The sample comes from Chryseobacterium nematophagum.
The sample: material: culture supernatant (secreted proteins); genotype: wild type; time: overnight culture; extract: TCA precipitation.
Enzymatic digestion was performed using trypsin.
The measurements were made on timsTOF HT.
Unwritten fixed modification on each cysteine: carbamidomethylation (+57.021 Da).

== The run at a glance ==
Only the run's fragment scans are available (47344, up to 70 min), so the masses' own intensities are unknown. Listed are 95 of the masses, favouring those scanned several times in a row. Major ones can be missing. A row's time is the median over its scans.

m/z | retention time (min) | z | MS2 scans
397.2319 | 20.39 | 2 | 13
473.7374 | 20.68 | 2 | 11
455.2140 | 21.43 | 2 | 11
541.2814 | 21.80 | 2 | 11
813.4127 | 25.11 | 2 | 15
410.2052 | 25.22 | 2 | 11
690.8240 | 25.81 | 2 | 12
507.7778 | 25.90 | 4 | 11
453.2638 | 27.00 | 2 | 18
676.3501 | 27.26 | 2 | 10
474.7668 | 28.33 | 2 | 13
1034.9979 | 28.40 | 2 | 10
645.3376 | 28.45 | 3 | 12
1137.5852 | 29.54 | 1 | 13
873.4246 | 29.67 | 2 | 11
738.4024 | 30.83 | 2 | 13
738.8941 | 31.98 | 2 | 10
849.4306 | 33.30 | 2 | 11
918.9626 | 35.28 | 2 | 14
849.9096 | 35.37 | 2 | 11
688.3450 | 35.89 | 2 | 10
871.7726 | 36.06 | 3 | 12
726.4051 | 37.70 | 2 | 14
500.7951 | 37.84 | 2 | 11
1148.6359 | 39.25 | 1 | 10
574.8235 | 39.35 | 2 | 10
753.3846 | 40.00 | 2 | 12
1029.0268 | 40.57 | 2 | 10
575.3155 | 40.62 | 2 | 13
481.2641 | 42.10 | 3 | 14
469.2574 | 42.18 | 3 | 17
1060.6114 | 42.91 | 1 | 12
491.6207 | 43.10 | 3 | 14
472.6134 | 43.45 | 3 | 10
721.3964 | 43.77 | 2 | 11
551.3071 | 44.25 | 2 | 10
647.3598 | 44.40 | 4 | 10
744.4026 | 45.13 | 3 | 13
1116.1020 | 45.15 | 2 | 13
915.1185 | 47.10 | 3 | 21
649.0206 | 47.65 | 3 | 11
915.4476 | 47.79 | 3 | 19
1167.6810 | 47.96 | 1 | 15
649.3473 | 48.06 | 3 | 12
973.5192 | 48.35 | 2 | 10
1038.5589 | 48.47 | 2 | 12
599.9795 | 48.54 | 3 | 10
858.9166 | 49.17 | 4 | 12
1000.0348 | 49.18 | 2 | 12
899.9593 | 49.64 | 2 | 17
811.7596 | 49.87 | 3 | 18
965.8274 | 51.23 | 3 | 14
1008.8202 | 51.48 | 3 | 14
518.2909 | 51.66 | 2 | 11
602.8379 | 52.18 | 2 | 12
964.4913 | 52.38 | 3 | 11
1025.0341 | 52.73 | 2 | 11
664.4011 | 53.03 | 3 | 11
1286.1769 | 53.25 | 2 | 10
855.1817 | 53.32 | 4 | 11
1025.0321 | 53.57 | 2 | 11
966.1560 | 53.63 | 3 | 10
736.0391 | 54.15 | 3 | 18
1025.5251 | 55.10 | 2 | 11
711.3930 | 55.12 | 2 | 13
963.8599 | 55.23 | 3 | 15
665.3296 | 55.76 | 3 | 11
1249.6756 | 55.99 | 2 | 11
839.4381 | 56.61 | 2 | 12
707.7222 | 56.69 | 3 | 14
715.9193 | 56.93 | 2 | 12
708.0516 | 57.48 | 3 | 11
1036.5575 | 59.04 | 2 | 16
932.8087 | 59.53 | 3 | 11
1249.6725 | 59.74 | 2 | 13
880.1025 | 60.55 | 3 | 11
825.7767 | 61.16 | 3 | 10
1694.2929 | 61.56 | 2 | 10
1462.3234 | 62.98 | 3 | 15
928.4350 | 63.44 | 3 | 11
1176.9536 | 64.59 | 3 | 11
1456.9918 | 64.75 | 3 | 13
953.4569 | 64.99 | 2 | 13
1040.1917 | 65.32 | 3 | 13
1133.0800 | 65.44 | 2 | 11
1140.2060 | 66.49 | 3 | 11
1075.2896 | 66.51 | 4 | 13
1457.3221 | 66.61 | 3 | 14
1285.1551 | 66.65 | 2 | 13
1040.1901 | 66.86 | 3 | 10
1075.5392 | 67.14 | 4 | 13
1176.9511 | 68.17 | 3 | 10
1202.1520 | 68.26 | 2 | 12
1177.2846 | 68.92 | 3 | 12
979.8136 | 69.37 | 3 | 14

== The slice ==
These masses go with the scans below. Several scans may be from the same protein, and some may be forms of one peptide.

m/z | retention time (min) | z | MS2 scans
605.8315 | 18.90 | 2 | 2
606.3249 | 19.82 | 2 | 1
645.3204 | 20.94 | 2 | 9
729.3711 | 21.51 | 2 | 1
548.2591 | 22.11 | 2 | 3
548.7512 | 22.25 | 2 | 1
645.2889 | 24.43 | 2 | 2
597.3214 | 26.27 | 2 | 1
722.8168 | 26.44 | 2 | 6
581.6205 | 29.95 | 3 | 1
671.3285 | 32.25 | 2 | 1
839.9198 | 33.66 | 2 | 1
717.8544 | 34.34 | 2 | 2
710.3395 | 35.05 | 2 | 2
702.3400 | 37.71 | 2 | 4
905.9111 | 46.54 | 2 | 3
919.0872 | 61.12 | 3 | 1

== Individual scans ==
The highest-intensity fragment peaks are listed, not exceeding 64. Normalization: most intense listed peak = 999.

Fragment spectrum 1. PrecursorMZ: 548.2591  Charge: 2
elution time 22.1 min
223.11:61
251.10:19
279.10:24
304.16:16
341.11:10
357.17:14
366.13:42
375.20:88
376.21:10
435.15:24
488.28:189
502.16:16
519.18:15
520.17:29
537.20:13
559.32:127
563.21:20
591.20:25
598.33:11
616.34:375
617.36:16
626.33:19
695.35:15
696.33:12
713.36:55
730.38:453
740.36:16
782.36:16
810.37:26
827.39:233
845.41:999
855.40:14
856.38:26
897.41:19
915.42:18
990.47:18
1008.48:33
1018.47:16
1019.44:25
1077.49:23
Possible peptides:
1. SYDNGALAER | 99%
From: Uncharacterized protein (D1632_12220, A0A3M7L6N7)
Labelled peaks: 223.11 a(2) | 251.10 b(2) | 279.10 int YD | 304.16 y(2) | 366.13 b(3) | 375.20 y(3) | 488.28 y(4) | 519.18 b(5)-H2O | 520.17 b(5)-NH3 | 537.20 b(5) | 559.32 y(5) | 591.20 b(6)-NH3 | 598.33 y(6)-H2O | 616.34 y(6) | 713.36 y(7)-NH3 | 730.38 y(7) | 845.41 y(8) | 990.47 y(9)-H2O | 1008.48 y(9)

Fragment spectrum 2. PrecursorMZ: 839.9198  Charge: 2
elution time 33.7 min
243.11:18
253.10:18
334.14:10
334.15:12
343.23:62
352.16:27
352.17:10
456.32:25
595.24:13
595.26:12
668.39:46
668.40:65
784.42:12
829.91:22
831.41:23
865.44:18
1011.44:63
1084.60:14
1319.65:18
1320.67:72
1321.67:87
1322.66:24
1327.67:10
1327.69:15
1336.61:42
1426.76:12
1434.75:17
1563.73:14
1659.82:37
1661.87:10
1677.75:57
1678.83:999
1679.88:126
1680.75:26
Possible peptides:
1. HN[Deamidated]VGADTSLDPDIPVK | 90%
From: Uncharacterized protein (D1632_12220, A0A3M7L6N7)
Labelled peaks: 253.10 b(2) | 334.15 b(3)-H2O | 343.23 y(3) | 352.16 b(3) | 456.32 y(4) | 595.24 b(6) | 668.40 y(6) | 831.41 p-NH3++ | 1011.44 b(10) | 1084.60 y(10) | 1327.67 y(13) | 1336.61 b(13) | 1426.76 y(14) | 1678.83 p

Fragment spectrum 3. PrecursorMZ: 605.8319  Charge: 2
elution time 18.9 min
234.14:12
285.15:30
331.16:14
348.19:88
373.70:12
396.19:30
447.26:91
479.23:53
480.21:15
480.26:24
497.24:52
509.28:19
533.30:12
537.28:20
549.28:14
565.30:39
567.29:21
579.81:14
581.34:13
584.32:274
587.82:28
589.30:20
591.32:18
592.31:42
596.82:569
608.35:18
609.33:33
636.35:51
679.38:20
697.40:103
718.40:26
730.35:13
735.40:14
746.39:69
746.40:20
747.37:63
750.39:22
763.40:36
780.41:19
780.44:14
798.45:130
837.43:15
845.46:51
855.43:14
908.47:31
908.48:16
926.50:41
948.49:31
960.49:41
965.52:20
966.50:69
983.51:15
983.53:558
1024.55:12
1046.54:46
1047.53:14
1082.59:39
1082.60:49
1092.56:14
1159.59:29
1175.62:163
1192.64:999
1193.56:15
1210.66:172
Possible peptides:
1. QVGQTIHVNSK | 99%
From: Uncharacterized protein (D1632_12220, A0A3M7L6N7)
Labelled peaks: 234.14 y(2) | 285.15 b(3) | 331.16 y(3)-NH3 | 348.19 y(3) | 373.70 b(7)-H2O++ | 396.19 b(4)-NH3 | 447.26 y(4) | 480.26 b(9)-H2O++ | 497.24 b(5)-NH3 | 567.29 y(5)-NH3 | 584.32 y(5) | 596.82 p-H2O++ | 609.33 b(6)-H2O | 679.38 y(6)-H2O | 697.40 y(6) | 746.39 b(7)-H2O | 747.37 b(7)-NH3 | 780.44 y(7)-H2O | 798.45 y(7) | 845.46 b(8)-H2O | 926.50 y(8) | 960.49 b(9)-NH3 | 965.52 y(9)-H2O | 966.50 y(9)-NH3 | 983.53 y(9) | 1046.54 b(10)-H2O | 1047.53 b(10)-NH3 | 1082.60 y(10) | 1210.66 p

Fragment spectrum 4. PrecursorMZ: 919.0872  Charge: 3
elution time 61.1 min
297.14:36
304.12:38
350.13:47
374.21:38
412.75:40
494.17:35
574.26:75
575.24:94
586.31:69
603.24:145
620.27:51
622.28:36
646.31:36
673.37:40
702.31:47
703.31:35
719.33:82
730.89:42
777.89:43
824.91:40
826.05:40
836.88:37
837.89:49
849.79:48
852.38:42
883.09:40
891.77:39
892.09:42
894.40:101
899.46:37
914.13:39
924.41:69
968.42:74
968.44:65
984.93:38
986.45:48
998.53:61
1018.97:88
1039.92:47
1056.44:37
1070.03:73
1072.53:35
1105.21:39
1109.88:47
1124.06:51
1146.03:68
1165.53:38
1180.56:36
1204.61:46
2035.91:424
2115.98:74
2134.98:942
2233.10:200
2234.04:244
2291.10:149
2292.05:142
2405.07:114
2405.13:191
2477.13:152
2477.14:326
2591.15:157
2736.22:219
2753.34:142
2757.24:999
Possible peptides: no reliable match
A peptide near this m/z would explain some peaks: YDANGVVTFDTQDTGFVHSSYGM[Oxidation]VK, 3+, precursor 918.74. Ions: 620.27 b(6) | 719.33 b(7) | 2035.91 y(18) | 2134.98 y(19) | 2234.04 y(20)

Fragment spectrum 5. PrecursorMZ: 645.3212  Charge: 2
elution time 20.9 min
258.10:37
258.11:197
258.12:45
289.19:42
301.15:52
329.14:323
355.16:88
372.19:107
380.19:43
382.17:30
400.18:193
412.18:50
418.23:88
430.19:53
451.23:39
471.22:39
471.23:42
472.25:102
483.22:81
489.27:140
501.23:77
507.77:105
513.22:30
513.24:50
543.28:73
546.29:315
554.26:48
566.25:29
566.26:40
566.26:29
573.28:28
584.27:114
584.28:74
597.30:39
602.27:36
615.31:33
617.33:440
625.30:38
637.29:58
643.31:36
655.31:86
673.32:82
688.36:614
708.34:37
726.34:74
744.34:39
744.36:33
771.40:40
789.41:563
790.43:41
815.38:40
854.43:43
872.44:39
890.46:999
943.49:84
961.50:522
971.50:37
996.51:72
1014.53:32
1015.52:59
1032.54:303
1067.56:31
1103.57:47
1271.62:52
Possible peptides:
1. DAAAATTAAGAEAAK | 99%
From: Entericidin EcnAB (D1631_01545, A0A3M7TBW9)
Labelled peaks: 258.11 b(3) | 289.19 y(3) | 301.15 a(4) | 329.14 b(4) | 372.19 a(5) | 382.17 b(5)-H2O | 400.18 b(5) | 418.23 y(4) | 472.25 y(5)-NH3 | 483.22 b(6)-H2O | 489.27 y(5) | 501.23 b(6) | 507.77 y(12)-H2O++ | 543.28 y(13)-H2O++ | 546.29 y(6) | 584.27 b(7)-H2O | 602.27 b(7) | 617.33 y(7) | 655.31 b(8)-H2O | 673.32 b(8) | 688.36 y(8) | 726.34 b(9)-H2O | 744.36 b(9) | 771.40 y(9)-H2O | 789.41 y(9) | 872.44 y(10)-H2O | 890.46 y(10) | 943.49 y(11)-H2O | 961.50 y(11) | 1014.53 y(12)-H2O | 1015.52 y(12)-NH3 | 1032.54 y(12) | 1103.57 y(13)

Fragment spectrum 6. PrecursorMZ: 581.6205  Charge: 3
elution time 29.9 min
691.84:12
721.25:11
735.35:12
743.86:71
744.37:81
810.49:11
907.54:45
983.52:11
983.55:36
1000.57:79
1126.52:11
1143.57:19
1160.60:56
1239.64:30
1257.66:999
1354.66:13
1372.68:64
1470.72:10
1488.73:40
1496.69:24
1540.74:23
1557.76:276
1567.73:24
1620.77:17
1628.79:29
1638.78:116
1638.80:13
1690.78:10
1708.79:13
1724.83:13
Possible peptides:
1. NAANDPCPAGFRVPTR | 90%
From: Uncharacterized protein (D1632_12220, A0A3M7L6N7)
Labelled peaks: 735.35 y(13)-NH3++ | 743.86 y(13)++ | 744.37 y(13)++ iso1 | 983.55 y(9)-NH3 | 1000.57 y(9) | 1143.57 y(10)-NH3 | 1160.60 y(10) | 1239.64 y(11)-H2O | 1257.66 y(11) | 1354.66 y(12)-H2O | 1372.68 y(12) | 1540.74 y(14)-NH3 | 1557.76 y(14) | 1628.79 y(15)

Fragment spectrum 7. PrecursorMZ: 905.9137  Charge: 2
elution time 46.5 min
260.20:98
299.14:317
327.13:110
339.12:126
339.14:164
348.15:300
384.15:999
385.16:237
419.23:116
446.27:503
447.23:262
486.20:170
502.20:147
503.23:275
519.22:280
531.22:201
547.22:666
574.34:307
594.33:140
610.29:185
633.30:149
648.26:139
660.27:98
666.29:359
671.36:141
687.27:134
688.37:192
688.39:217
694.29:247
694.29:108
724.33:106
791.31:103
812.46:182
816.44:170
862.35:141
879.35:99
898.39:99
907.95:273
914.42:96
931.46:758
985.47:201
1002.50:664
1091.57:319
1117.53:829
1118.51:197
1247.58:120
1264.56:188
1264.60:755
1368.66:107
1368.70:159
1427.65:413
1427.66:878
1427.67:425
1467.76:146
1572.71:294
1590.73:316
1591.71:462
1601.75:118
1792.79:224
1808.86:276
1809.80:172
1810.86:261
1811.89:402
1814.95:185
Possible peptides:
1. GYYYFDADQNQWLK | 99%
From: Uncharacterized protein (D1632_12220, A0A3M7L6N7)
Labelled peaks: 260.20 y(2) | 299.14 int YY-CO | 327.13 int YY | 384.15 b(3) | 446.27 y(3) | 486.20 int DQNQ | 519.22 a(4) | 547.22 b(4) | 574.34 y(4) | 666.29 a(5) | 671.36 y(5)-NH3 | 688.37 y(5) | 694.29 b(5) | 791.31 b(6)-H2O | 816.44 y(6) | 862.35 b(7)-H2O | 931.46 y(7) | 985.47 y(8)-NH3 | 1002.50 y(8) | 1117.53 y(9) | 1247.58 y(10)-NH3 | 1264.60 y(10) | 1427.66 y(11) | 1572.71 y(12)-H2O | 1590.73 y(12)

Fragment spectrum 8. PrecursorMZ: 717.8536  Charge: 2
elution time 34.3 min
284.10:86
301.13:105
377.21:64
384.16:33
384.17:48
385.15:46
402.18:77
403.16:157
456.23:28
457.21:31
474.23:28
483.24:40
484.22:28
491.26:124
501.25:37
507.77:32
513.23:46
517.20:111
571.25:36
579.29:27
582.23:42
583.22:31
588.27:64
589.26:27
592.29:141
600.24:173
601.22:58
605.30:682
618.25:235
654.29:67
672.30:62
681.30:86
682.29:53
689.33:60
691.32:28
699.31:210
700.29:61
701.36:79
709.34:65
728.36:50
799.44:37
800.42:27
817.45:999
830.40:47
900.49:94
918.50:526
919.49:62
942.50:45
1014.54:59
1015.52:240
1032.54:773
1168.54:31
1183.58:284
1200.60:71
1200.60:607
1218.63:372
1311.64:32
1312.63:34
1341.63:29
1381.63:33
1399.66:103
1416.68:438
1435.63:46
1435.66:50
Possible peptides:
1. SEWNTVLNNTTR | 99%
From: Uncharacterized protein (D1632_12220, A0A3M7L6N7)
Labelled peaks: 301.13 int WN | 377.21 y(3) | 384.17 int WNT-H2O | 385.15 b(3)-H2O | 402.18 int WNT | 403.16 b(3) | 474.23 y(4)-NH3 | 491.26 y(4) | 501.25 int WNTV | 507.77 y(9)-H2O++ | 517.20 b(4) | 588.27 y(5)-NH3 | 600.24 b(5)-H2O | 601.22 b(5)-NH3 | 605.30 y(5) | 618.25 b(5) | 699.31 b(6)-H2O | 700.29 b(6)-NH3 | 701.36 y(6)-NH3 | 709.34 p-NH3++ | 799.44 y(7)-H2O | 800.42 y(7)-NH3 | 817.45 y(7) | 830.40 b(7) | 900.49 y(8)-H2O | 918.50 y(8) | 1014.54 y(9)-H2O | 1015.52 y(9)-NH3 | 1032.54 y(9) | 1218.63 y(10)

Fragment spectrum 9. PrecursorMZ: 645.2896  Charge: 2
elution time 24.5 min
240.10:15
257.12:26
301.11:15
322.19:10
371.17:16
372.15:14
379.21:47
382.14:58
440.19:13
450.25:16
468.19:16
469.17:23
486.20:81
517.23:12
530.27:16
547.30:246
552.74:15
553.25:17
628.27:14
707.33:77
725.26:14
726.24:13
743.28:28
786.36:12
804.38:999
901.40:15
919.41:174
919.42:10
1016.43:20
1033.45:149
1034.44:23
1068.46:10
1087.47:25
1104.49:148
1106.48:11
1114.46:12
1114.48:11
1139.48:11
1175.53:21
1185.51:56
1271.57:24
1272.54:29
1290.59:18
Against scan 6, this peptide measures about 453.28 Da lighter. Shifted by that mass, divided by the ion's charge: that scan's y(9) to 547.30 (y(5) here), y(10) to 707.33 (y(6) here), y(11) to 804.38 (y(7) here), y(12) to 919.41 (y(8) here), y(13)++ to 517.23 (y(9)++ here).
Possible peptides:
1. NAANDPCPAGFR | 99%
From: Uncharacterized protein (D1632_12220, A0A3M7L6N7)
Labelled peaks: 240.10 b(3)-NH3 | 257.12 b(3) | 301.11 int AND | 322.19 y(2) | 371.17 b(4) | 372.15 int AAND | 379.21 y(3) | 450.25 y(4) | 468.19 b(5)-H2O | 469.17 b(5)-NH3 | 486.20 b(5) | 517.23 y(9)++ | 530.27 y(5)-NH3 | 547.30 y(5) | 552.74 y(10)++ | 553.25 y(10)++ iso1 | 707.33 y(6) | 725.26 b(7)-H2O | 726.24 b(7)-NH3 | 743.28 b(7) | 804.38 y(7) | 901.40 y(8)-H2O | 919.41 y(8) | 1016.43 y(9)-NH3 | 1033.45 y(9) | 1087.47 y(10)-NH3 | 1104.49 y(10) | 1175.53 y(11)

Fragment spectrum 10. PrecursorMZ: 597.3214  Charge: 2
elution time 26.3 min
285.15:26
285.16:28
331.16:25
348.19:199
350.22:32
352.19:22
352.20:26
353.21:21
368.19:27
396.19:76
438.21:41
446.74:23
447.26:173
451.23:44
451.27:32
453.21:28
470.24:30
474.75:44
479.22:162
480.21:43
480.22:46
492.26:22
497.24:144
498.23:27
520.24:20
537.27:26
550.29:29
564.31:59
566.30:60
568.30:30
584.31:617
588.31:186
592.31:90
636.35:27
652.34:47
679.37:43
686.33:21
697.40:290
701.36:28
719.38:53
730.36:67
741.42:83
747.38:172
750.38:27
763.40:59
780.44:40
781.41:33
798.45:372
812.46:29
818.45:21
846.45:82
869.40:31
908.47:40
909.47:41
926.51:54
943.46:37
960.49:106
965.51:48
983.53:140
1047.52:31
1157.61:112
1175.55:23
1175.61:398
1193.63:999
Compared with scan 3, this peptide measures about 17.02 Da lighter. The peaks in common include scan 3's y(3), y(4), y(5), y(6), y(7), y(8) and y(9).
Possible peptides:
1. [Gln->pyro-Glu]-QVGQTIHVNSK | 99%
From: Uncharacterized protein (D1632_12220, A0A3M7L6N7)
Labelled peaks: 331.16 y(3)-NH3 | 348.19 y(3) | 350.22 int IHV | 352.20 int TIH | 368.19 a(4) | 396.19 b(4) | 438.21 int HVNS | 447.26 y(4) | 451.27 int TIHV | 479.22 b(5)-H2O | 480.21 b(5)-NH3 | 497.24 b(5) | 566.30 y(5)-H2O | 584.31 y(5) | 588.31 p-H2O++ | 592.31 b(6)-H2O | 697.40 y(6) | 719.38 a(7) | 730.36 b(7)-NH3 | 747.38 b(7) | 780.44 y(7)-H2O | 798.45 y(7) | 818.45 a(8) | 846.45 b(8) | 909.47 y(8)-NH3 | 926.51 y(8) | 943.46 b(9)-NH3 | 960.49 b(9) | 965.51 y(9)-H2O | 983.53 y(9) | 1047.52 b(10) | 1193.63 p

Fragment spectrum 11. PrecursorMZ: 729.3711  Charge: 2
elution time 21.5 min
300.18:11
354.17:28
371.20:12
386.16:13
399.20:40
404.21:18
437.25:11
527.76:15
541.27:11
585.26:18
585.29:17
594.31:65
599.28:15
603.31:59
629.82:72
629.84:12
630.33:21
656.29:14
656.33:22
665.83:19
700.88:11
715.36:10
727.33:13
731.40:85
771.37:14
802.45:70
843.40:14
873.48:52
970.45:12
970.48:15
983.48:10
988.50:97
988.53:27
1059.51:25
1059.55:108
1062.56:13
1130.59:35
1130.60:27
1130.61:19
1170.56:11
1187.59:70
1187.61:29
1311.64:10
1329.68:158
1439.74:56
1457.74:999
Possible peptides:
1. GAAAGAADAAKGAADAAK | 99%
From: Entericidin EcnAB (D1631_01545, A0A3M7TBW9)
Labelled peaks: 371.20 a(6) | 399.20 b(6) | 404.21 y(4) | 527.76 b(14)++ | 585.26 b(8) | 585.29 b(15)++ | 594.31 y(14)++ | 603.31 y(7) | 629.82 y(15)++ | 656.29 b(9) | 656.33 y(16)-H2O++ | 727.33 b(10) | 731.40 y(8) | 802.45 y(9) | 873.48 y(10) | 970.48 y(11)-H2O | 983.48 b(13) | 988.50 y(11) | 1059.55 y(12) | 1130.59 y(13) | 1170.56 y(14)-NH3 | 1187.61 y(14) | 1311.64 b(17) | 1329.68 y(16) | 1457.74 p

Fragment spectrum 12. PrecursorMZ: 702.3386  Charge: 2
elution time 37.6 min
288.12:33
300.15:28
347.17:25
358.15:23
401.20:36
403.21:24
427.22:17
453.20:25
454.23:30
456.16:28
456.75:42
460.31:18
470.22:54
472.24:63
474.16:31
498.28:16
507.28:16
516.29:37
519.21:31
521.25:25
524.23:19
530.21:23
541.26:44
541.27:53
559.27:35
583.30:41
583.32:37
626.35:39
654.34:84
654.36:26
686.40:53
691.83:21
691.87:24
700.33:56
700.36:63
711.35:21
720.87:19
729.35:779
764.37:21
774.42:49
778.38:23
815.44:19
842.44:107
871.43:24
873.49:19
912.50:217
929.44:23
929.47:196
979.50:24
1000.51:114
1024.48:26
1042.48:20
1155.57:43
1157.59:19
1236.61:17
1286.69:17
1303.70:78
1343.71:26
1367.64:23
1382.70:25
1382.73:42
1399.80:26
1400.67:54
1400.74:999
Possible peptides:
1. MDGSTPEGIIMPR | 90%
From: Uncharacterized protein (D1632_12220, A0A3M7L6N7)
Labelled peaks: 403.21 y(3) | 456.75 y(8)++ | 474.16 b(5)-H2O | 498.28 y(9)-H2O++ | 507.28 y(9)++ | 516.29 y(4) | 686.40 y(6) | 815.44 y(7) | 912.50 y(8) | 1157.59 y(11)

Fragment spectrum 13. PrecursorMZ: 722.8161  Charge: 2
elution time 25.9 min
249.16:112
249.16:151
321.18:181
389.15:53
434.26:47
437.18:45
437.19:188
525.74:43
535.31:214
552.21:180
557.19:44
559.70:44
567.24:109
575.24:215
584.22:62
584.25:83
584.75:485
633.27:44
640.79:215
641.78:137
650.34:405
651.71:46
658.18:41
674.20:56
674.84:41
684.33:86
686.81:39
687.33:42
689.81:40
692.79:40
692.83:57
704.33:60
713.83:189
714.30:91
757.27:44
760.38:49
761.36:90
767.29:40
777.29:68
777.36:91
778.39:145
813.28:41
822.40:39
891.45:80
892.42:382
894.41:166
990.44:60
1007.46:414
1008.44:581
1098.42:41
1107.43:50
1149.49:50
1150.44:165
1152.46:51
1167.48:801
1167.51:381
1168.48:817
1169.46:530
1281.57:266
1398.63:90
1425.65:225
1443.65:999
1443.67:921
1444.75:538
Possible peptides: unassigned
A peptide near this m/z would explain some peaks: YICDNQDTISSK, 2+, precursor 722.33. Ions: 321.18 y(3) | 535.31 y(5) | 552.21 b(4) | 650.34 y(6) | 1007.46 y(9)

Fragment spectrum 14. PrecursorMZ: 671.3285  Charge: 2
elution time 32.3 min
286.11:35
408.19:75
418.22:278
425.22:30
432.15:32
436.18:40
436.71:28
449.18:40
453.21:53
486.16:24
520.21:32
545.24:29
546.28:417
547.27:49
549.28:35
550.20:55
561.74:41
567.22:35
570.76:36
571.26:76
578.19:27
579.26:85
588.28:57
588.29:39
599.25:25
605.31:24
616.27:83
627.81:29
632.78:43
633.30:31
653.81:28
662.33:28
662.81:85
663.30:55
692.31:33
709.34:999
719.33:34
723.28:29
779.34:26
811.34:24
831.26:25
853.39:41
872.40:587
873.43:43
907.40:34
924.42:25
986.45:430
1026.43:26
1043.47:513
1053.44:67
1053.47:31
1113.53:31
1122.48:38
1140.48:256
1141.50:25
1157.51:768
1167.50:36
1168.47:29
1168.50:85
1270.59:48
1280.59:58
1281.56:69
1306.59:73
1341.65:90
Possible peptides:
1. AINGNYYQWGR | 99%
From: Uncharacterized protein (D1632_12220, A0A3M7L6N7)
Labelled peaks: 286.11 int NGN | 418.22 y(3) | 436.71 y(6)++ | 449.18 int NGNY | 453.21 b(5)-NH3 | 546.28 y(4) | 579.26 y(9)++ | 605.31 a(6) | 616.27 b(6)-NH3 | 633.30 b(6) | 662.33 p-H2O++ | 662.81 p-NH3++ | 692.31 y(5)-NH3 | 709.34 y(5) | 779.34 b(7)-NH3 | 872.40 y(6) | 907.40 b(8)-NH3 | 924.42 b(8) | 986.45 y(7) | 1026.43 y(8)-NH3 | 1043.47 y(8) | 1140.48 y(9)-NH3 | 1157.51 y(9) | 1270.59 y(10)

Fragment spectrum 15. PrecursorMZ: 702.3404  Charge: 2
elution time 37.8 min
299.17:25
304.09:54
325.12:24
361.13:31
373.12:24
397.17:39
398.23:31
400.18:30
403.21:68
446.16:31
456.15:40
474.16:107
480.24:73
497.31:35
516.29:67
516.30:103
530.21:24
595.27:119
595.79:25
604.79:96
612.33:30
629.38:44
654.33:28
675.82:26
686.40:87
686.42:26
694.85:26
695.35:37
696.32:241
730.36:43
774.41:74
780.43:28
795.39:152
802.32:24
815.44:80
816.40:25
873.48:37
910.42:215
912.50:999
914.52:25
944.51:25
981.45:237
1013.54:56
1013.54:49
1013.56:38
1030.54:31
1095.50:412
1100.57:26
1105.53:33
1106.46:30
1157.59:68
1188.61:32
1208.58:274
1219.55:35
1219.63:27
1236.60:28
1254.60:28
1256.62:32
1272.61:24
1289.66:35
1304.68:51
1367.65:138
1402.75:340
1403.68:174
Same precursor as scan 12 and at about the same time. Shared peaks include that scan's y(3), y(4), y(6), y(7), y(8) and y(11).
Possible peptides:
1. MDGSTPEGIIMPR | 99%
From: Uncharacterized protein (D1632_12220, A0A3M7L6N7)
Labelled peaks: 304.09 b(3) | 361.13 int DGST | 373.12 b(4)-H2O | 403.21 y(3) | 474.16 b(5)-H2O | 516.29 y(4) | 629.38 y(5) | 686.40 y(6) | 815.44 y(7) | 912.50 y(8) | 1013.54 y(9) | 1100.57 y(10) | 1157.59 y(11) | 1254.60 y(12)-H2O | 1272.61 y(12)

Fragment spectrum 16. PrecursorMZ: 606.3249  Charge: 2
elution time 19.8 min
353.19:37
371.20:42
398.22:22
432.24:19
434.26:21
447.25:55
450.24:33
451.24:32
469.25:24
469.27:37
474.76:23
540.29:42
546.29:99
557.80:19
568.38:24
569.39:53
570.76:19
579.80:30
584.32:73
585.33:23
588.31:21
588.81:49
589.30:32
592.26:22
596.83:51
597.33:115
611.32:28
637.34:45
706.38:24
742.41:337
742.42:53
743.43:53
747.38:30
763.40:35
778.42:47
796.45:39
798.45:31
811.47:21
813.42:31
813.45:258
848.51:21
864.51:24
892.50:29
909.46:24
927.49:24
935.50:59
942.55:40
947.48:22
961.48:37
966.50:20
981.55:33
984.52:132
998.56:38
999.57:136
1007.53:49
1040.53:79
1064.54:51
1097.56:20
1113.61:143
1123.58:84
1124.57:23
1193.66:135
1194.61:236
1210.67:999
Compared with scan 3, the neutral mass is about 0.99 Da heavier. The peaks in common include that scan's y(5) and y(7). Moved by the same mass: that scan's y(8) to 927.49, y(9) to 984.52.
Possible peptides:
1. QVGQ[Deamidated]TIHVNSK | 90%
From: Uncharacterized protein (D1632_12220, A0A3M7L6N7)
Labelled peaks: 584.32 y(5) | 747.38 b(7)-H2O | 798.45 y(7) | 927.49 y(8) | 961.48 b(9)-NH3 | 966.50 y(9)-H2O | 984.52 y(9)

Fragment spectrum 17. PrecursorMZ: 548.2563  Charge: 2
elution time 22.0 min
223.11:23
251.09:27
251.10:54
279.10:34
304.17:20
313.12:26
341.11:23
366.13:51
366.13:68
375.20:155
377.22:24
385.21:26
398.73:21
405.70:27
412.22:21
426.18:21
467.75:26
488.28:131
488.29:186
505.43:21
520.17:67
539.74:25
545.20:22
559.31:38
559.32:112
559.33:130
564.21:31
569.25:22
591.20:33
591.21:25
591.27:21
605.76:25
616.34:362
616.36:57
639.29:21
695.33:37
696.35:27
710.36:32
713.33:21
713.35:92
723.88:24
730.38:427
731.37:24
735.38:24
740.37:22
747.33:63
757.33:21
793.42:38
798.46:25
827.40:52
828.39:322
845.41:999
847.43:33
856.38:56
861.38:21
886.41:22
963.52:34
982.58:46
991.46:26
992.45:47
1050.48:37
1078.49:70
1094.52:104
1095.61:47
The same precursor as scan 1 and at about the same time. Recurring here: that scan's b(3), y(2), y(3), y(4), y(5), y(6), y(7) and y(8).
Possible peptides:
1. SYDNGALAER | 99%
From: Uncharacterized protein (D1632_12220, A0A3M7L6N7)
Labelled peaks: 223.11 a(2) | 251.10 b(2) | 279.10 int YD | 304.17 y(2) | 366.13 b(3) | 375.20 y(3) | 385.21 int ALAE | 488.28 y(4) | 520.17 b(5)-NH3 | 539.74 p-NH3++ | 559.32 y(5) | 591.20 b(6)-NH3 | 616.34 y(6) | 713.35 y(7)-NH3 | 730.38 y(7) | 827.40 y(8)-H2O | 828.39 y(8)-NH3 | 845.41 y(8) | 991.46 y(9)-NH3

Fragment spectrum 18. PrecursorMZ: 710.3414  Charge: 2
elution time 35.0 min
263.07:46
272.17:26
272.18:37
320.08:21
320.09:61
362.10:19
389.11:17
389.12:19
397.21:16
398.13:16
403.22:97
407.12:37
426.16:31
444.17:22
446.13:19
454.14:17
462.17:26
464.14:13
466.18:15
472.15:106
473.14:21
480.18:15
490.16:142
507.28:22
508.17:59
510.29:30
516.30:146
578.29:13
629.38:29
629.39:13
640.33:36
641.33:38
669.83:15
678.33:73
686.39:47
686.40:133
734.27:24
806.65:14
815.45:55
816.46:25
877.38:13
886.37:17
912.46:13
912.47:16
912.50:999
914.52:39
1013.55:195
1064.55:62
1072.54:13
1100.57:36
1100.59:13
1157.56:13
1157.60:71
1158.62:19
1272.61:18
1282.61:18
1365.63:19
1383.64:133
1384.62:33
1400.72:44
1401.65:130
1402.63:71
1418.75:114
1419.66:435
Relative to scan 15, this peptide measures about 16.00 Da heavier. The peaks in common include scan 15's y(5), y(6), y(7), y(8), y(9), y(10), y(11) and y(12). Moved by the same mass: scan 15's b(3) to 320.09.
Possible peptides:
1. M[Oxidation]DGSTPEGIIMPR | 99%
From: Uncharacterized protein (D1632_12220, A0A3M7L6N7)
Labelled peaks: 263.07 b(2) | 272.17 y(2) | 320.09 b(3) | 389.11 b(4)-H2O | 397.21 int PEGI | 403.22 y(3) | 407.12 b(4) | 444.17 b(5)-CH4SO | 490.16 b(5)-H2O | 507.28 y(9)++ | 508.17 b(5) | 510.29 int PEGII | 516.30 y(4) | 629.38 y(5) | 641.33 int PEGIIM | 678.33 p-CH4SO++ | 686.40 y(6) | 734.27 b(7) | 815.45 y(7) | 886.37 b(9)-H2O | 912.50 y(8) | 1013.55 y(9) | 1100.57 y(10) | 1157.60 y(11) | 1272.61 y(12) | 1419.66 p

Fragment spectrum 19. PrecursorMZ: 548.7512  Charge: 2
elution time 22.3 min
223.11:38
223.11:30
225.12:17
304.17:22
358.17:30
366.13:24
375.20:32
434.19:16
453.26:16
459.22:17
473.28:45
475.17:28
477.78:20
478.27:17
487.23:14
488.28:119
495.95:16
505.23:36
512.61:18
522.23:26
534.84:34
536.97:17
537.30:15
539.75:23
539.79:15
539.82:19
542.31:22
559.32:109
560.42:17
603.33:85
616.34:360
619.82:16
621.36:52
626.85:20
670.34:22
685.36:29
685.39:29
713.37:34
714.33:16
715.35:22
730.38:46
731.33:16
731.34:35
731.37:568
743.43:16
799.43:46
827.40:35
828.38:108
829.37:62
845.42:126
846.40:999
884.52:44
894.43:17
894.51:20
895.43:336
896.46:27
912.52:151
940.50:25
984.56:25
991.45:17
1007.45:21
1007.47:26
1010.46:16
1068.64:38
Compared with scan 1, the neutral mass is about 0.98 Da heavier. Recurring here: scan 1's b(3), y(2), y(3), y(4), y(5) and y(6). Shifted by that mass: scan 1's y(7) to 731.37, y(8) to 846.40.
Possible peptides:
1. SYDN[Deamidated]GALAER | 99%
From: Uncharacterized protein (D1632_12220, A0A3M7L6N7)
Labelled peaks: 223.11 a(2) | 304.17 y(2) | 358.17 y(3)-NH3 | 366.13 b(3) | 375.20 y(3) | 488.28 y(4) | 505.23 y(9)++ | 539.75 p-H2O++ | 559.32 y(5) | 616.34 y(6) | 713.37 y(7)-H2O | 731.37 y(7) | 828.38 y(8)-H2O | 829.37 y(8)-NH3 | 846.40 y(8) | 991.45 y(9)-H2O

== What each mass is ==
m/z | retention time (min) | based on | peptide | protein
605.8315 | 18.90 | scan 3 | QVGQTIHVNSK | Uncharacterized protein (A0A3M7L6N7)
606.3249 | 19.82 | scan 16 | QVGQ[Deamidated]TIHVNSK | Uncharacterized protein (A0A3M7L6N7)
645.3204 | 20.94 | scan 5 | DAAAATTAAGAEAAK | Entericidin EcnAB (A0A3M7TBW9)
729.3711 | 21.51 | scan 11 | GAAAGAADAAKGAADAAK | Entericidin EcnAB (A0A3M7TBW9)
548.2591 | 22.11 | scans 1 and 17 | SYDNGALAER | Uncharacterized protein (A0A3M7L6N7)
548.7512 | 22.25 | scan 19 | SYDN[Deamidated]GALAER | Uncharacterized protein (A0A3M7L6N7)
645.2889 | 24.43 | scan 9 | NAANDPCPAGFR | Uncharacterized protein (A0A3M7L6N7)
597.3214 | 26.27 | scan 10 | [Gln->pyro-Glu]-QVGQTIHVNSK | Uncharacterized protein (A0A3M7L6N7)
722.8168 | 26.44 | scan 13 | unknown | -
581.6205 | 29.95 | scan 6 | NAANDPCPAGFRVPTR | Uncharacterized protein (A0A3M7L6N7)
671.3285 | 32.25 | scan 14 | AINGNYYQWGR | Uncharacterized protein (A0A3M7L6N7)
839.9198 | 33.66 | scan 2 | HN[Deamidated]VGADTSLDPDIPVK | Uncharacterized protein (A0A3M7L6N7)
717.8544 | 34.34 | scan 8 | SEWNTVLNNTTR | Uncharacterized protein (A0A3M7L6N7)
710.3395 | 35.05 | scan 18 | M[Oxidation]DGSTPEGIIMPR | Uncharacterized protein (A0A3M7L6N7)
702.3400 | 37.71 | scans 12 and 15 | MDGSTPEGIIMPR | Uncharacterized protein (A0A3M7L6N7)
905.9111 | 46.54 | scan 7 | GYYYFDADQNQWLK | Uncharacterized protein (A0A3M7L6N7)
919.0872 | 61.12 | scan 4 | unknown | -

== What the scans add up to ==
- Scans 1, 2, 3, 6, 7, 8, 9, 10, 12, 14, 15, 16, 17, 18 and 19: 9 peptides of Uncharacterized protein (D1632_12220, A0A3M7L6N7). These scans cover residues 38-50, 85-109, 441-467, 506-533 and 568-577 of its 621 residues.
- Scans 5 and 11: 2 peptides of Entericidin EcnAB (D1631_01545, A0A3M7TBW9). These scans cover residues 65-97 of its 113 residues.